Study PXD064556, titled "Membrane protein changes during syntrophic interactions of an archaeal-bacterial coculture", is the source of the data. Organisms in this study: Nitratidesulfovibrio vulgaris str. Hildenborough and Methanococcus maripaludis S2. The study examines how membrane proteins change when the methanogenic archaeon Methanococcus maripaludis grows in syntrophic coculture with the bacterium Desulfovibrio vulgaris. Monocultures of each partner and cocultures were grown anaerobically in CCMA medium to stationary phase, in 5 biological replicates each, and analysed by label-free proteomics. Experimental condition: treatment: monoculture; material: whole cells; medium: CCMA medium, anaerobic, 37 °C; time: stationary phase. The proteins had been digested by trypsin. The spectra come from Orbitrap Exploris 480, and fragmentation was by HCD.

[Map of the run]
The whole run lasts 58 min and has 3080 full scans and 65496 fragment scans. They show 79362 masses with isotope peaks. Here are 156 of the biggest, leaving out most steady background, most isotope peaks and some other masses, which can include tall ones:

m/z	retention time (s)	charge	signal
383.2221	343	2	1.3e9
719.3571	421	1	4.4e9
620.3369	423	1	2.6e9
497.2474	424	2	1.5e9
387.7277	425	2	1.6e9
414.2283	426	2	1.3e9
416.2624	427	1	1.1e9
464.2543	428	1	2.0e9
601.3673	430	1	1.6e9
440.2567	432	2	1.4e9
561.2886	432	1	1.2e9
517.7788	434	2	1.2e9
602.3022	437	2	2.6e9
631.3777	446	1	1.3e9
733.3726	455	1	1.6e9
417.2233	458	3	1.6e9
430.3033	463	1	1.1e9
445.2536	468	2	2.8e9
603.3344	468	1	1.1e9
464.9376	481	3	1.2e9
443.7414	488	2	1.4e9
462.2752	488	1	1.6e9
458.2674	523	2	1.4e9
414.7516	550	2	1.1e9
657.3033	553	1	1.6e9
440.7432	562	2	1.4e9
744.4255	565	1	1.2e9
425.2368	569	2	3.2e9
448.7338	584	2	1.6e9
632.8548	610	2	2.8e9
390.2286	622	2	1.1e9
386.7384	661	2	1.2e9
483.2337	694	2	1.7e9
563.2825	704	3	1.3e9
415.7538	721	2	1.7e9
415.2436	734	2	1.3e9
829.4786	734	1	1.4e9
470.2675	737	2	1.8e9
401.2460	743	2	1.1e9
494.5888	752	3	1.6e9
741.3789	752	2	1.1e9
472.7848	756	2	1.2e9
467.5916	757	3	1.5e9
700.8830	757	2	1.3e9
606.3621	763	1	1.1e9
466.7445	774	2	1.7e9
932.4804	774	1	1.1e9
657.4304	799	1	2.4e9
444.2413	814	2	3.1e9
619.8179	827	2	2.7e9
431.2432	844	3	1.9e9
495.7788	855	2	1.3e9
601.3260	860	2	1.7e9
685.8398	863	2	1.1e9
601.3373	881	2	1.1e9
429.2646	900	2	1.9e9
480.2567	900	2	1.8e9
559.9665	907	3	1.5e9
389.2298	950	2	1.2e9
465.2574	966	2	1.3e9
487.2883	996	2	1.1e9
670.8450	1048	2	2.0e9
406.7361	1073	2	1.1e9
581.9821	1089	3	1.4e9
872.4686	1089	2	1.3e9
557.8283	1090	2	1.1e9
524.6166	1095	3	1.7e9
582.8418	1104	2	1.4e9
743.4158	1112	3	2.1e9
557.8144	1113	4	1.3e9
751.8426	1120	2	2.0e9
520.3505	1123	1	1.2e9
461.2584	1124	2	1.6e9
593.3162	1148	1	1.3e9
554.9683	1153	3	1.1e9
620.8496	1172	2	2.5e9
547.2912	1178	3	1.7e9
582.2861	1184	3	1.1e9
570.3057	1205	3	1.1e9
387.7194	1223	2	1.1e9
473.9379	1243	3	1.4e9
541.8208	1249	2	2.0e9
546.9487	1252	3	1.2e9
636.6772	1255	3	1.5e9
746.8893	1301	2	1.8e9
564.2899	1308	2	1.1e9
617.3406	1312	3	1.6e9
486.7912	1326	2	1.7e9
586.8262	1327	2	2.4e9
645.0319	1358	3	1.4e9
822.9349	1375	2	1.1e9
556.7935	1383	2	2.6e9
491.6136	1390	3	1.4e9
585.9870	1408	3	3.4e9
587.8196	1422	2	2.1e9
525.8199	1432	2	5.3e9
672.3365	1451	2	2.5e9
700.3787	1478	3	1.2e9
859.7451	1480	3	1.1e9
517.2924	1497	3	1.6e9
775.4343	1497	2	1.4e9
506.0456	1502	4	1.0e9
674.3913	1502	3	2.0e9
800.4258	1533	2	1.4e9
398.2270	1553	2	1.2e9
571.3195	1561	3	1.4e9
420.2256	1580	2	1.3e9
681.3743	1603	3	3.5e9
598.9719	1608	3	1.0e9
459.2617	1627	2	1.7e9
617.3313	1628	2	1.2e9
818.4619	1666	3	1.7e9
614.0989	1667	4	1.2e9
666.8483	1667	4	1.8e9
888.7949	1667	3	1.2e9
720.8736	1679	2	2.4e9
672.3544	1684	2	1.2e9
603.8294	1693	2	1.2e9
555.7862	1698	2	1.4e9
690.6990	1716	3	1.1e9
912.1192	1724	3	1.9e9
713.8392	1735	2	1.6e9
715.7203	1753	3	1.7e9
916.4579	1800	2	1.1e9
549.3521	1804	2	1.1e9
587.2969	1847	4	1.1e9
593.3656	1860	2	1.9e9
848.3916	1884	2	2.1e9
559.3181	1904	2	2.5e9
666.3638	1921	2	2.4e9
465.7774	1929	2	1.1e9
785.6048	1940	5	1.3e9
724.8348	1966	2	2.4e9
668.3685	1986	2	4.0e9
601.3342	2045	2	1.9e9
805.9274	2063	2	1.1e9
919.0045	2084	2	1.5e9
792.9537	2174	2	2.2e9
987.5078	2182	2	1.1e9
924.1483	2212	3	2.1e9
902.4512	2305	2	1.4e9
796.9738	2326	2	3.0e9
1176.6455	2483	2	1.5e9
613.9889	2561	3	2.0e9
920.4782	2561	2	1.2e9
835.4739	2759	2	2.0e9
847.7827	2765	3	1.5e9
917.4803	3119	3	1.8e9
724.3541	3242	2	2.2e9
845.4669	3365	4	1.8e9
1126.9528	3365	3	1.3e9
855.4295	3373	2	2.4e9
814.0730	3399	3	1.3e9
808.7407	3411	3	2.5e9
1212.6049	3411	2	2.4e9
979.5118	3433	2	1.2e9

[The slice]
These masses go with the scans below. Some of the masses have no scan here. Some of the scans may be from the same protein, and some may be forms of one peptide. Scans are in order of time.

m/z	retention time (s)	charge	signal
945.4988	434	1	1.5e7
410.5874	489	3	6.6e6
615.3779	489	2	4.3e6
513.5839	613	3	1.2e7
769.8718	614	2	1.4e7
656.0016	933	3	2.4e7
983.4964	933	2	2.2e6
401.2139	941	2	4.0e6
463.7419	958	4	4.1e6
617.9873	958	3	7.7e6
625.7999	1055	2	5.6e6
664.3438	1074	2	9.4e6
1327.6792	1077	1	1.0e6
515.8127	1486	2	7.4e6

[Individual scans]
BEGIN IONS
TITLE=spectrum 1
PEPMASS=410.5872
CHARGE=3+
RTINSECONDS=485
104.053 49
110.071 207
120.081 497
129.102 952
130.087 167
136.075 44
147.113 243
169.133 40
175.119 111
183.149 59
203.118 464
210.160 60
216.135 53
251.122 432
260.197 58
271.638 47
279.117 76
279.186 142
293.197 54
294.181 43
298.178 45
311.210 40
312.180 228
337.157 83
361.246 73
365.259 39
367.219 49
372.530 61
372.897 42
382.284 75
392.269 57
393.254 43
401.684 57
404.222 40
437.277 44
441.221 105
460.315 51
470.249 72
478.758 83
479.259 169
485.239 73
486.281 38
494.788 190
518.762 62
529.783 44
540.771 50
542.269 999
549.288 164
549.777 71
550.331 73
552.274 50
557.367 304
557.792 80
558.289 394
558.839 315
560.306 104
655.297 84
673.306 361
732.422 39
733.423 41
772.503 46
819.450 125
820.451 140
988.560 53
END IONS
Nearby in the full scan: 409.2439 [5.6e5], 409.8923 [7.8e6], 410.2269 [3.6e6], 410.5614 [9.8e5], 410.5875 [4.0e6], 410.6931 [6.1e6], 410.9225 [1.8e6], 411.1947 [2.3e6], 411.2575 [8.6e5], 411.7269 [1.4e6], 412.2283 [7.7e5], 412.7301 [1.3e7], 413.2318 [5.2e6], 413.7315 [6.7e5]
Peak identities: 147.113 = y1+ | 260.197 = y2+ | 361.246 = y3+ | 460.315 = y4+ | 557.367 = y5+ | 279.186 = y5++ | 772.503 = y7+ | 437.277 = y8++ | 988.560 = y9+ | 494.788 = y9++ | 558.839 = y10++ | 129.102 = y1-H2O+ | 130.087 = y1-NH3+ | 486.281 = y9-NH3++ | 550.331 = y10-NH3++
Hits:
1. IKDTSKPVTLK (confidence 99%)
Source protein: Uncharacterized protein (MMP0370, Q6M0A1)

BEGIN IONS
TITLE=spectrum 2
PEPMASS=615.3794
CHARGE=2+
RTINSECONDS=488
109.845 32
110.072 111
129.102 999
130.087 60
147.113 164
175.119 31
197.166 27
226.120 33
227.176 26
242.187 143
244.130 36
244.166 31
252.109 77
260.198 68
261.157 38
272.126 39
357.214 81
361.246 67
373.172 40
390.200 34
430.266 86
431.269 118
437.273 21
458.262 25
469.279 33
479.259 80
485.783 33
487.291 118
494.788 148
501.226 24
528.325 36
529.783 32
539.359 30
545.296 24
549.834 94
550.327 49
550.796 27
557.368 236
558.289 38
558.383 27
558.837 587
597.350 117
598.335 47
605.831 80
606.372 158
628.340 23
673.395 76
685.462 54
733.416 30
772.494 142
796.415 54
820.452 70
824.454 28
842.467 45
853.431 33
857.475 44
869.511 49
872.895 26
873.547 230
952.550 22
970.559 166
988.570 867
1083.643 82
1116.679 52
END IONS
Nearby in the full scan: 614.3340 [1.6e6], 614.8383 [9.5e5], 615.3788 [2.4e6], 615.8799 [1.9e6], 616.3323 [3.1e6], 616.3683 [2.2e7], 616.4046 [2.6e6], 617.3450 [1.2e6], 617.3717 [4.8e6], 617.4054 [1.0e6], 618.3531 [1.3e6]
Same neutral mass as scan 1, in a different charge state and at about the same time. The peaks in common include that scan's y2+, y3+, y5+, y7+, y8++, y9+, y9++ and y10++.
Peak identities: 147.113 = y1+ | 260.198 = y2+ | 361.246 = y3+ | 557.368 = y5+ | 685.462 = y6+ | 772.494 = y7+ | 873.547 = y8+ | 437.273 = y8++ | 988.570 = y9+ | 494.788 = y9++ | 558.837 = y10++ | 242.187 = b2+ | 357.214 = b3+ | 458.262 = b4+ | 545.296 = b5+ | 673.395 = b6+ | 869.511 = b8+ | 970.559 = b9+ | 485.783 = b9++ | 1083.643 = b10+ | 129.102 = y1-H2O+ | 130.087 = y1-NH3+ | 539.359 = y5-H2O+ | 549.834 = y10-H2O++ | 550.327 = y10-NH3++ | 952.550 = b9-H2O+ | 430.266 = a4+ | 606.372 = p-H2O++ | 244.130 = KD internal
Hits:
1. IKDTSKPVTLK (confidence 99%)
Source protein: Uncharacterized protein (MMP0370, Q6M0A1)

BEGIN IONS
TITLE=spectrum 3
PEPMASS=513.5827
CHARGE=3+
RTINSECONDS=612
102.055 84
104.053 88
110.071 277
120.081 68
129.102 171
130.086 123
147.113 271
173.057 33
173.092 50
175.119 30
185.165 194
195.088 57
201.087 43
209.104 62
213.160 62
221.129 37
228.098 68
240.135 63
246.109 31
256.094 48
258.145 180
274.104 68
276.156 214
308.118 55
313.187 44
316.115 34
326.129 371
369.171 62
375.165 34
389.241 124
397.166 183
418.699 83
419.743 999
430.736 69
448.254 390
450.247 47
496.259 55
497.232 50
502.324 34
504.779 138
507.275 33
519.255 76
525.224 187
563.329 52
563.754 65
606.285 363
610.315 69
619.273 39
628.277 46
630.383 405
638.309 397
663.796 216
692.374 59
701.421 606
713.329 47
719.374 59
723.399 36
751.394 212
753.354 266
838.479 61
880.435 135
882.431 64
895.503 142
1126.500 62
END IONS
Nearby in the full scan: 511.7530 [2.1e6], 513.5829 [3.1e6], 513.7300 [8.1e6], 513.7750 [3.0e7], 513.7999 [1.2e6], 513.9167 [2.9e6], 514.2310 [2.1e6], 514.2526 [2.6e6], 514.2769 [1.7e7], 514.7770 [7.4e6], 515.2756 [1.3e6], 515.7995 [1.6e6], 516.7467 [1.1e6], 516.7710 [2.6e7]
Peak identities: 147.113 = y1+ | 719.374 = y6+ | 882.431 = y7+ | 1126.500 = y9+ | 563.754 = y9++ | 628.277 = y10++ | 663.796 = y11++ | 713.329 = y12++ | 213.160 = b2+ | 129.102 = y1-H2O+ | 130.086 = y1-NH3+ | 173.092 = y3-NH3++ | 497.232 = y8-H2O++ | 619.273 = y10-H2O++ | 185.165 = a2+ | 102.055 = imm E
Hits:
1. IVAEDEYDNKNTK (confidence 99%)
Source protein: Uncharacterized protein (MMP0370, Q6M0A1)

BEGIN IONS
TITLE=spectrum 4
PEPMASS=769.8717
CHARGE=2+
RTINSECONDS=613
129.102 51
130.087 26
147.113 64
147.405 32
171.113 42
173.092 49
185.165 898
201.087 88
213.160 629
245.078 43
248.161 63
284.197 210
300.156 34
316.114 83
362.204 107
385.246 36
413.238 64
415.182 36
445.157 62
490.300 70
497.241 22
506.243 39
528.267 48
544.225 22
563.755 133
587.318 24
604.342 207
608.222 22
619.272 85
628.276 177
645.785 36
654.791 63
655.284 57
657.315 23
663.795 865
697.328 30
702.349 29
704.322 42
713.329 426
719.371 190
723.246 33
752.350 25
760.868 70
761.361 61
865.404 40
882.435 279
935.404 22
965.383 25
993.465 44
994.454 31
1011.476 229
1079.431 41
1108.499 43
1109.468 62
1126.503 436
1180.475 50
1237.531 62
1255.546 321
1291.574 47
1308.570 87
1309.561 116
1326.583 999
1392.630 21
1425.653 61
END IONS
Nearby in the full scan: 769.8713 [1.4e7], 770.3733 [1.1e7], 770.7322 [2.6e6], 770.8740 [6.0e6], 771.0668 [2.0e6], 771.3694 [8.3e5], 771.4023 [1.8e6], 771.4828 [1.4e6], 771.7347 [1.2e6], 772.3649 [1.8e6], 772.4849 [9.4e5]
Same neutral mass as scan 3, in a different charge state and at about the same time. Shared peaks include that scan's y1+, y6+, y7+, y9+, y9++, y10++, y11++ and y12++.
Peak identities: 147.113 = y1+ | 248.161 = y2+ | 362.204 = y3+ | 490.300 = y4+ | 604.342 = y5+ | 719.371 = y6+ | 882.435 = y7+ | 1011.476 = y8+ | 506.243 = y8++ | 1126.503 = y9+ | 563.755 = y9++ | 1255.546 = y10+ | 628.276 = y10++ | 1326.583 = y11+ | 663.795 = y11++ | 1425.653 = y12+ | 713.329 = y12++ | 213.160 = b2+ | 284.197 = b3+ | 413.238 = b4+ | 528.267 = b5+ | 657.315 = b6+ | 935.404 = b8+ | 1291.574 = b11+ | 1392.630 = b12+ | 129.102 = y1-H2O+ | 130.087 = y1-NH3+ | 587.318 = y5-NH3+ | 702.349 = y6-NH3+ | 865.404 = y7-NH3+ | 993.465 = y8-H2O+ | 994.454 = y8-NH3+ | 497.241 = y8-H2O++ | 1108.499 = y9-H2O+ | 1109.468 = y9-NH3+ | 1237.531 = y10-H2O+ | 619.272 = y10-H2O++ | 1308.570 = y11-H2O+ | 1309.561 = y11-NH3+ | 654.791 = y11-H2O++ | 655.284 = y11-NH3++ | 704.322 = y12-H2O++ | 185.165 = a2+ | 385.246 = a4+ | 760.868 = p-H2O++ | 761.361 = p-NH3++ | 171.113 = VA internal | 173.092 = AE-CO internal | 201.087 = AE internal | 245.078 = ED internal | 300.156 = VAE internal | 316.114 = AED internal | 415.182 = VAED internal | 445.157 = AEDE internal
Hits:
1. IVAEDEYDNKNTK (confidence 99%)
Source protein: Uncharacterized protein (MMP0370, Q6M0A1)

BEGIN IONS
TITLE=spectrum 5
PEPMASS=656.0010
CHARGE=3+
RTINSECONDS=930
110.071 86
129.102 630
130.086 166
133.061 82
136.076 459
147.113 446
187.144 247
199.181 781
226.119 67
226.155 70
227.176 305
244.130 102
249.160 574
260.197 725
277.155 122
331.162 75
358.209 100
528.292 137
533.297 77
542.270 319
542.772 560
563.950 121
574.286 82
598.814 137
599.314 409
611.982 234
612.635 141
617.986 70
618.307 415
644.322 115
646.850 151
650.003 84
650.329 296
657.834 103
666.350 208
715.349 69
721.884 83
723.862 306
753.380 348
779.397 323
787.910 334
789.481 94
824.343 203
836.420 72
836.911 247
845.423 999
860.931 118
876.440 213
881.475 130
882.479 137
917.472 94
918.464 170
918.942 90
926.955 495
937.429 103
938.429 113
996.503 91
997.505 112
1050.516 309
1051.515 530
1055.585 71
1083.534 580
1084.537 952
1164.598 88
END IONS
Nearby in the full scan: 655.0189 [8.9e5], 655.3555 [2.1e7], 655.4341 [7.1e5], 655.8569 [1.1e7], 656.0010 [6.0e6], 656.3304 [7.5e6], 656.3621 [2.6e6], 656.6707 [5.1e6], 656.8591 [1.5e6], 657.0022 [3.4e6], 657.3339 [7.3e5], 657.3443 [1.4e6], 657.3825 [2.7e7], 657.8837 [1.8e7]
Peak identities: 133.061 = y1+ | 358.209 = y3+ | 789.481 = y6+ | 1055.585 = y8+ | 528.292 = y8++ | 666.350 = y10++ | 723.862 = y11++ | 787.910 = y12++ | 845.423 = y13++ | 563.950 = y13+++ | 926.955 = y14++ | 618.307 = y14+++ | 277.155 = b2+ | 917.472 = b14++ | 244.130 = y2-NH3+ | 657.834 = y10-NH3++ | 715.349 = y11-NH3++ | 779.397 = y12-NH3++ | 836.420 = y13-H2O++ | 836.911 = y13-NH3++ | 249.160 = a2+ | 650.003 = p-H2O+++ | 650.329 = p-NH3+++ | 110.071 = imm H | 136.076 = imm Y
Hits:
1. LYDKDFEHEFRKPKN (confidence 99%)
Source protein: Precorrin-4 C11-methyltransferase (cbiF, Q6LWP7)
Probably mixed in: IISDKGYSADIK (2+, m/z 655.35): 147.113 = y1+ | 227.176 = b2+ | 260.197 = y2+ | 533.297 = y5+ | 753.380 = y7+ | 881.475 = y8+ | 996.503 = y9+ | 1050.516 = b10+ | 1083.534 = y10+

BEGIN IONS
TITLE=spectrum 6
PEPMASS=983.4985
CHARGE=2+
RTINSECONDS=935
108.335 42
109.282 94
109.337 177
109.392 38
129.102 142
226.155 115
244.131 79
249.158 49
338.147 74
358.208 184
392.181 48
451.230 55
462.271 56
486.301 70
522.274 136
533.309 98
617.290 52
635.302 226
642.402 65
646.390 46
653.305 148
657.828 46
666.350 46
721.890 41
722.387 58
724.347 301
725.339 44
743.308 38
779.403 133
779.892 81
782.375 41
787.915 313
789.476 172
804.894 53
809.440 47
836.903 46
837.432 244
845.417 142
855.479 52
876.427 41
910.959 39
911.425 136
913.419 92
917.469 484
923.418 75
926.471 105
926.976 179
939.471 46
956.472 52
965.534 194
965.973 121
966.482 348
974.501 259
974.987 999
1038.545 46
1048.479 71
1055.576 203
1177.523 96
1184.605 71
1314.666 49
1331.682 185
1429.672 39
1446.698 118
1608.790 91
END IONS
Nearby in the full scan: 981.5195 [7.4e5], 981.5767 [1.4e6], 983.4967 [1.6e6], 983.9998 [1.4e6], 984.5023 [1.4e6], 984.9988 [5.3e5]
The same neutral mass as scan 5, in a different charge state and at about the same time. Shared peaks include that scan's b14++, y3+, y6+, y8+, y10++, y12++ and y13++.
Peak identities: 358.208 = y3+ | 486.301 = y4+ | 642.402 = y5+ | 789.476 = y6+ | 1055.576 = y8+ | 1184.605 = y9+ | 1331.682 = y10+ | 666.350 = y10++ | 1446.698 = y11+ | 787.915 = y12++ | 845.417 = y13++ | 392.181 = b3+ | 635.302 = b5+ | 782.375 = b6+ | 911.425 = b7+ | 1048.479 = b8+ | 1177.523 = b9+ | 1608.790 = b12+ | 804.894 = b12++ | 917.469 = b14++ | 244.131 = y2-NH3+ | 1038.545 = y8-NH3+ | 1314.666 = y10-NH3+ | 657.828 = y10-NH3++ | 1429.672 = y11-NH3+ | 779.403 = y12-NH3++ | 836.903 = y13-NH3++ | 617.290 = b5-H2O+ | 249.158 = a2+ | 974.501 = p-H2O++ | 974.987 = p-NH3++ | 226.155 = KP internal
Hits:
1. LYDKDFEHEFRKPKN (confidence 99%)
Source protein: Precorrin-4 C11-methyltransferase (cbiF, Q6LWP7)

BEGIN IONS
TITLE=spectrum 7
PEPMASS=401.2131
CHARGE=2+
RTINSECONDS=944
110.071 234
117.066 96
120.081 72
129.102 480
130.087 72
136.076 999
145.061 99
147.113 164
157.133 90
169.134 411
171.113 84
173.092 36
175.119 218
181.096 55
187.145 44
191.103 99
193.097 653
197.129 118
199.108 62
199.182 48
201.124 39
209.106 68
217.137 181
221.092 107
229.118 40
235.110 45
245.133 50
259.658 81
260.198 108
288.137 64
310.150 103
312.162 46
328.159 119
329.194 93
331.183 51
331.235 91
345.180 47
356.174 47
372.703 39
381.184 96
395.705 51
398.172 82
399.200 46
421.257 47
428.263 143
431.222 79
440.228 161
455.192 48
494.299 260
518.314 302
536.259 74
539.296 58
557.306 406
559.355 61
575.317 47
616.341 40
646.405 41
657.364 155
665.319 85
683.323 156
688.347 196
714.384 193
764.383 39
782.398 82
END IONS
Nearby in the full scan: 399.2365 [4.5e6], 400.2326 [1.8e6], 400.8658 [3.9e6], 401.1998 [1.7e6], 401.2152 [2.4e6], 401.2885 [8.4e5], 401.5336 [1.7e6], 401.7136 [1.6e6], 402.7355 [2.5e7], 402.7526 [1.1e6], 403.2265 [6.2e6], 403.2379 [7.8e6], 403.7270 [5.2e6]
Peak identities: 147.113 = y1+ | 260.198 = y2+ | 331.235 = y3+ | 494.299 = y4+ | 657.364 = y5+ | 714.384 = y6+ | 145.061 = b2+ | 129.102 = y1-H2O+ | 130.087 = y1-NH3+ | 117.066 = a2+ | 398.172 = YYA internal | 455.192 = GYYA internal | 136.076 = imm Y
Hits:
1. SGYYAIK (confidence 99%)
Source protein: Uncharacterized protein (MMP0370, Q6M0A1)
Probably mixed in: LMEVGPR (2+, m/z 401.22): 175.119 = y1+ | 245.133 = b2+ | 329.194 = y3+ | 428.263 = y4+ | 557.306 = y5+ | 688.347 = y6+

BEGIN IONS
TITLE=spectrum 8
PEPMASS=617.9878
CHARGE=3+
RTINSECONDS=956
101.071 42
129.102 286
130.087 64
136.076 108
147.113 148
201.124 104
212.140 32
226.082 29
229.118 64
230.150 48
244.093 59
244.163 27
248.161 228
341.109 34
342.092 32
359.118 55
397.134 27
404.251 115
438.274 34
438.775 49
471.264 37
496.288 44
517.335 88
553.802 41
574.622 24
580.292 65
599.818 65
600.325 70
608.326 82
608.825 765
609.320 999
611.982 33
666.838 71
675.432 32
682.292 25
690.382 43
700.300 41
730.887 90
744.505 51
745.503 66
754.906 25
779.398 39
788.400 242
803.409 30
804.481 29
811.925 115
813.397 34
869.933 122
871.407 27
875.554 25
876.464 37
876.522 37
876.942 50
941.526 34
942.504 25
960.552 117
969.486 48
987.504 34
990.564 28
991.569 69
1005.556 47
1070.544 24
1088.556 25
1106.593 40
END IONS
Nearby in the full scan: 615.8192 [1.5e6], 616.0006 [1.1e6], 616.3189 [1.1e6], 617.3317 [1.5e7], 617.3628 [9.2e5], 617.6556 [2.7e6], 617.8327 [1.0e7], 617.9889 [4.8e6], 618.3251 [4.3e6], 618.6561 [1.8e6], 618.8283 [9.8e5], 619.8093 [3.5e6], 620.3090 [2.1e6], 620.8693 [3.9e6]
Relative to scan 5, this peptide measures about 114.04 Da lighter. Shifted by that mass, divided by the ion's charge: scan 5's y3+ to 244.163 (y2+ here), y6+ to 675.432 (y5+ here), y8+ to 941.526 (y7+ here), y8++ to 471.264 (y7++ here), y10++ to 609.320 (y9++ here).
Peak identities: 147.113 = y1+ | 244.163 = y2+ | 675.432 = y5+ | 804.481 = y6+ | 941.526 = y7+ | 471.264 = y7++ | 609.320 = y9++ | 666.838 = y10++ | 730.887 = y11++ | 788.400 = y12++ | 869.933 = y13++ | 580.292 = y13+++ | 129.102 = y1-H2O+ | 130.087 = y1-NH3+ | 600.325 = y9-H2O++ | 779.398 = y12-H2O++ | 611.982 = p-H2O+++ | 136.076 = imm Y
Hits:
1. LYDKDFEHEFRKPK (confidence 99%)
Source protein: Precorrin-4 C11-methyltransferase (cbiF, Q6LWP7)
Probably mixed in: QDDMKVIGVTK (2+, m/z 617.33): 244.093 = b2+ | 248.161 = y2+ | 359.118 = b3+ | 404.251 = y4+ | 517.335 = y5+ | 990.564 = y9+

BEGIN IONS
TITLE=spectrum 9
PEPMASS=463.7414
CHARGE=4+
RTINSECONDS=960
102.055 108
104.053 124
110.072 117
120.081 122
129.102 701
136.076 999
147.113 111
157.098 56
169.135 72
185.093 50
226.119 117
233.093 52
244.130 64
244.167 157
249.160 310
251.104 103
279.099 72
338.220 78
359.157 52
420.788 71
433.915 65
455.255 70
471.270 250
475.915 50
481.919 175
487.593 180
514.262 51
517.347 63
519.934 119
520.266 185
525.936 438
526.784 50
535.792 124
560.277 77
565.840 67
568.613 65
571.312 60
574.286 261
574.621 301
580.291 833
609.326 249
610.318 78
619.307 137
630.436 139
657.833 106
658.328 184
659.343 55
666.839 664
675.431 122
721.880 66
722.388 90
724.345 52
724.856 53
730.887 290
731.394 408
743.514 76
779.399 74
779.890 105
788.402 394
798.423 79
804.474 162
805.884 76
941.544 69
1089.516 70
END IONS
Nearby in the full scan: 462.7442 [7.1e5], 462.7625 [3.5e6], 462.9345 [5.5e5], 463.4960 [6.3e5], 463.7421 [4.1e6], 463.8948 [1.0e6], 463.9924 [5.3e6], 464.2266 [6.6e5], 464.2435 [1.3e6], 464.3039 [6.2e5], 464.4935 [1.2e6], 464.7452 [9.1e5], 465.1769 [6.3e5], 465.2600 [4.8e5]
Same neutral mass as scan 8, in a different charge state and at about the same time. Recurring here: that scan's y5+, y6+, y7++, y9++, y10++, y11++, y12++ and y13+++.
Peak identities: 147.113 = y1+ | 244.167 = y2+ | 675.431 = y5+ | 338.220 = y5++ | 804.474 = y6+ | 471.270 = y7++ | 535.792 = y8++ | 609.326 = y9++ | 666.839 = y10++ | 730.887 = y11++ | 487.593 = y11+++ | 788.402 = y12++ | 525.936 = y12+++ | 580.291 = y13+++ | 129.102 = y1-H2O+ | 526.784 = y8-H2O++ | 657.833 = y10-H2O++ | 658.328 = y10-NH3++ | 721.880 = y11-H2O++ | 779.399 = y12-H2O++ | 779.890 = y12-NH3++ | 249.160 = a2+ | 244.130 = DK internal | 251.104 = YD-CO internal | 279.099 = YD internal | 359.157 = DKD internal | 102.055 = imm E | 110.072 = imm H | 120.081 = imm F | 136.076 = imm Y | 722.388 = y11-H2O++ isotope | 731.394 = y11++ isotope
Hits:
1. LYDKDFEHEFRKPK (confidence 99%)
Source protein: Precorrin-4 C11-methyltransferase (cbiF, Q6LWP7)

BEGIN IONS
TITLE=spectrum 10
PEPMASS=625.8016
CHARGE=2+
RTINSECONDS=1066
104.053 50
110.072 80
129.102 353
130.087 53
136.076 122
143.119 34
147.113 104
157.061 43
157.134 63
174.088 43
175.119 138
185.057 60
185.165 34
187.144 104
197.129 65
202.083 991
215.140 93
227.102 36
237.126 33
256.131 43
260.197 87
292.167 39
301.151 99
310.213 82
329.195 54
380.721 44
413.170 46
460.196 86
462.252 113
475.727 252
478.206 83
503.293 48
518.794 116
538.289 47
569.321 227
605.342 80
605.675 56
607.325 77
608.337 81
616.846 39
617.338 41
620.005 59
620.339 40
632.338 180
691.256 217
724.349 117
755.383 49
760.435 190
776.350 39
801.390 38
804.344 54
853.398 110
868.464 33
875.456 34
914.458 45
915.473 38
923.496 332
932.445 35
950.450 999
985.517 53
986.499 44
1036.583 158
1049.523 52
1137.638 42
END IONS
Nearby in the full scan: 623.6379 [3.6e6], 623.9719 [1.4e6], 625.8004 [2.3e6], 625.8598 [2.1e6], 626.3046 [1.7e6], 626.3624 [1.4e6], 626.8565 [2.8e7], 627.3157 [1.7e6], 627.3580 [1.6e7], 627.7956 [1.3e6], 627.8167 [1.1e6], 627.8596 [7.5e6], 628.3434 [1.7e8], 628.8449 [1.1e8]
Peak identities: 147.113 = y1+ | 260.197 = y2+ | 538.289 = y4+ | 724.349 = y6+ | 853.398 = y7+ | 950.450 = y8+ | 475.727 = y8++ | 1049.523 = y9+ | 202.083 = b2+ | 301.151 = b3+ | 129.102 = y1-H2O+ | 130.087 = y1-NH3+ | 932.445 = y8-H2O+ | 185.057 = b2-NH3+ | 174.088 = a2+ | 197.129 = VP internal | 227.102 = PE internal | 413.170 = PEGE internal | 691.256 = PEGEYD internal | 136.076 = imm Y
Hits:
1. SNVPEGEYDIK (confidence 99%)
Source protein: Uncharacterized protein (MMP0370, Q6M0A1)
Probably mixed in: ITIYKENITR (2+, m/z 625.86): 175.119 = y1+ | 215.140 = b2+ | 503.293 = y4+ | 632.338 = y5+ | 760.435 = y6+ | 923.496 = y7+ | 1036.583 = y8+

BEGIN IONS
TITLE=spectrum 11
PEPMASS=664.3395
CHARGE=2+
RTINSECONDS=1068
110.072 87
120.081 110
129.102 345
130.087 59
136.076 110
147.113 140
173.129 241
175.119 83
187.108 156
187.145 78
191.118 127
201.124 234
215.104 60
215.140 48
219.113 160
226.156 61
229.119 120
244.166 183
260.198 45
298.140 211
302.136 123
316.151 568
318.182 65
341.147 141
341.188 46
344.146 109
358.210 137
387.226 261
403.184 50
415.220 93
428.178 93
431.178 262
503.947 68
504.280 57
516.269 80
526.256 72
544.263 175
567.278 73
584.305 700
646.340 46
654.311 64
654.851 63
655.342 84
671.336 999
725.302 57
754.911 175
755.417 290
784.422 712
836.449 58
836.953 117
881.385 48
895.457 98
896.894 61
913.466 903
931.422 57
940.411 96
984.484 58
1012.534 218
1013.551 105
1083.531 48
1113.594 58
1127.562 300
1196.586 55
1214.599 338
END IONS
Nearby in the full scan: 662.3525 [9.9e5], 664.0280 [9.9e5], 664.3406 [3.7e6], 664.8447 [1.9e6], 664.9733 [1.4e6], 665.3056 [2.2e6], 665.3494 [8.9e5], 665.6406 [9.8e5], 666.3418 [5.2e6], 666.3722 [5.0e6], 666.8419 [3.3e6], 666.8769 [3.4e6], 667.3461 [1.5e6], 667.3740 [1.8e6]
Peak identities: 147.113 = y1+ | 244.166 = y2+ | 358.210 = y3+ | 584.305 = y5+ | 671.336 = y6+ | 784.422 = y7+ | 913.466 = y8+ | 1012.534 = y9+ | 1127.562 = y10+ | 1214.599 = y11+ | 201.124 = b2+ | 316.151 = b3+ | 415.220 = b4+ | 544.263 = b5+ | 129.102 = y1-H2O+ | 130.087 = y1-NH3+ | 226.156 = y2-H2O+ | 567.278 = y5-NH3+ | 654.311 = y6-NH3+ | 895.457 = y8-H2O+ | 1196.586 = y11-H2O+ | 298.140 = b3-H2O+ | 526.256 = b5-H2O+ | 173.129 = a2+ | 387.226 = a4+ | 516.269 = a5+ | 655.342 = p-H2O++ | 187.108 = DV-CO internal | 215.104 = DV internal | 229.119 = VE internal | 302.136 = SDV internal | 341.147 = PEN internal | 344.146 = DVE internal | 428.178 = SPEN internal | 431.178 = SDVE internal
Hits:
1. ISDVEISPENPK (confidence 99%)
Source protein: Uncharacterized protein (MMP0370, Q6M0A1)

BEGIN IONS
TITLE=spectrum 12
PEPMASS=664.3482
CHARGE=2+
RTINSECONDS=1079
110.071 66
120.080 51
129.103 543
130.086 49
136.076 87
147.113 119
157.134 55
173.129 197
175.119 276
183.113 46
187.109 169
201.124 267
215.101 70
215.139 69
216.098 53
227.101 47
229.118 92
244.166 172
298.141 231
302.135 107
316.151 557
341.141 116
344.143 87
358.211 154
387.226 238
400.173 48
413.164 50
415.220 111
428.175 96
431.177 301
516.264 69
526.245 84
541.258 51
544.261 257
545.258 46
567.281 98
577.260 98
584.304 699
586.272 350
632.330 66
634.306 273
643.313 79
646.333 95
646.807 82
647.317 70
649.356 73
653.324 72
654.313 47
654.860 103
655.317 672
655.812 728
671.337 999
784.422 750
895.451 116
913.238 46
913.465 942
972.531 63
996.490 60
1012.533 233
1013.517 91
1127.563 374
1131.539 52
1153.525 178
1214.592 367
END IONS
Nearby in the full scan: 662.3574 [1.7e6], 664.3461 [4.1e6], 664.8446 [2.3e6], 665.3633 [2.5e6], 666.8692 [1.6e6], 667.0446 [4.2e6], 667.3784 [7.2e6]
The same precursor as scan 11 and at about the same time. Recurring here: that scan's y3+, y5+, y6+, y7+, y8+, y9+, y10+ and y11+.
Peak identities: 147.113 = y1+ | 244.166 = y2+ | 358.211 = y3+ | 584.304 = y5+ | 671.337 = y6+ | 784.422 = y7+ | 913.465 = y8+ | 1012.533 = y9+ | 1127.563 = y10+ | 1214.592 = y11+ | 201.124 = b2+ | 316.151 = b3+ | 415.220 = b4+ | 544.261 = b5+ | 129.103 = y1-H2O+ | 130.086 = y1-NH3+ | 567.281 = y5-NH3+ | 653.324 = y6-H2O+ | 654.313 = y6-NH3+ | 895.451 = y8-H2O+ | 183.113 = b2-H2O+ | 298.141 = b3-H2O+ | 173.129 = a2+ | 387.226 = a4+ | 516.264 = a5+ | 187.109 = DV-CO internal | 215.101 = DV internal | 227.101 = PE internal | 229.118 = VE internal | 302.135 = SDV internal | 428.175 = SPEN internal | 431.177 = SDVE internal
Hits:
1. ISDVEISPENPK (confidence 90%)
Source protein: Uncharacterized protein (MMP0370, Q6M0A1)

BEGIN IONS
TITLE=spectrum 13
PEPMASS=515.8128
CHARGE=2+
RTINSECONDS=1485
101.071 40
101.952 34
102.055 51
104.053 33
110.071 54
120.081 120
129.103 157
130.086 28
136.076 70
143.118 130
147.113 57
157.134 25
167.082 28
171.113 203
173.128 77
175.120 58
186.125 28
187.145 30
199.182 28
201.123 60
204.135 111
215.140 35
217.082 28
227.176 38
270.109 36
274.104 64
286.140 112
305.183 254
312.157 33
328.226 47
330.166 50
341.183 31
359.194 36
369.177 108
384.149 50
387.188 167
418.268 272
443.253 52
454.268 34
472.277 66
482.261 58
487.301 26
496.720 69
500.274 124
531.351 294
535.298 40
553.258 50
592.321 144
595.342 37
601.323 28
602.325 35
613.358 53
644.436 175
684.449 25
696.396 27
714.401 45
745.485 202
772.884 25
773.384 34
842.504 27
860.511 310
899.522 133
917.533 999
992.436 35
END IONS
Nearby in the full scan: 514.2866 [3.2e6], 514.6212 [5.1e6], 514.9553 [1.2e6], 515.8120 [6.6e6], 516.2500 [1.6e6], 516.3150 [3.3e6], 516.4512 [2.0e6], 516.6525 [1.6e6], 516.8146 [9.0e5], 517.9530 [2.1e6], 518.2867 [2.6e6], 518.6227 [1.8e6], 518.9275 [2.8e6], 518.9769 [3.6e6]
Peak identities: 147.113 = y1+ | 204.135 = y2+ | 305.183 = y3+ | 418.268 = y4+ | 531.351 = y5+ | 644.436 = y6+ | 745.485 = y7+ | 860.511 = y8+ | 917.533 = y9+ | 171.113 = b2+ | 286.140 = b3+ | 387.188 = b4+ | 500.274 = b5+ | 613.358 = b6+ | 129.103 = y1-H2O+ | 130.086 = y1-NH3+ | 186.125 = y2-H2O+ | 842.504 = y8-H2O+ | 899.522 = y9-H2O+ | 369.177 = b4-H2O+ | 482.261 = b5-H2O+ | 595.342 = b6-H2O+ | 143.118 = a2+ | 359.194 = a4+ | 472.277 = a5+ | 187.145 = TI-CO internal | 199.182 = II-CO internal | 215.140 = TI internal | 217.082 = DT internal | 227.176 = II internal | 274.104 = GDT internal | 312.157 = DTI-H2O internal | 328.226 = TII internal | 330.166 = DTI internal | 443.253 = DTII internal
Hits:
1. IGDTIILTGK (confidence 99%)
Source protein: Uncharacterized protein (MMP0370, Q6M0A1)

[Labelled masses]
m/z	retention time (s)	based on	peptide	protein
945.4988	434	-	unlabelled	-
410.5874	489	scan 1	IKDTSKPVTLK	Uncharacterized protein (Q6M0A1)
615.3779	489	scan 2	IKDTSKPVTLK	Uncharacterized protein (Q6M0A1)
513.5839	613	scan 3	IVAEDEYDNKNTK	Uncharacterized protein (Q6M0A1)
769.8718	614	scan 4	IVAEDEYDNKNTK	Uncharacterized protein (Q6M0A1)
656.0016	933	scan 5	LYDKDFEHEFRKPKN	cbiF
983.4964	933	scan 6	LYDKDFEHEFRKPKN	cbiF
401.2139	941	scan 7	SGYYAIK	Uncharacterized protein (Q6M0A1)
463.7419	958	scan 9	LYDKDFEHEFRKPK	cbiF
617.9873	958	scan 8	LYDKDFEHEFRKPK	cbiF
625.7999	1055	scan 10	SNVPEGEYDIK	Uncharacterized protein (Q6M0A1)
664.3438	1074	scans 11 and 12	ISDVEISPENPK	Uncharacterized protein (Q6M0A1)
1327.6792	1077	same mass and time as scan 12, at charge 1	ISDVEISPENPK	Uncharacterized protein (Q6M0A1)
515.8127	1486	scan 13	IGDTIILTGK	Uncharacterized protein (Q6M0A1)

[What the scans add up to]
- Scans 1, 2, 3, 4, 7, 10, 11, 12 and 13: 6 peptides of Uncharacterized protein (MMP0370, Q6M0A1). These scans cover residues 21-42, 119-129, 134-144, 275-287 and 429-435 of its 468 residues.
- Scans 5, 6, 8 and 9: 2 peptides of Precorrin-4 C11-methyltransferase (cbiF, Q6LWP7). These scans cover residues 240-254 of its 254 residues.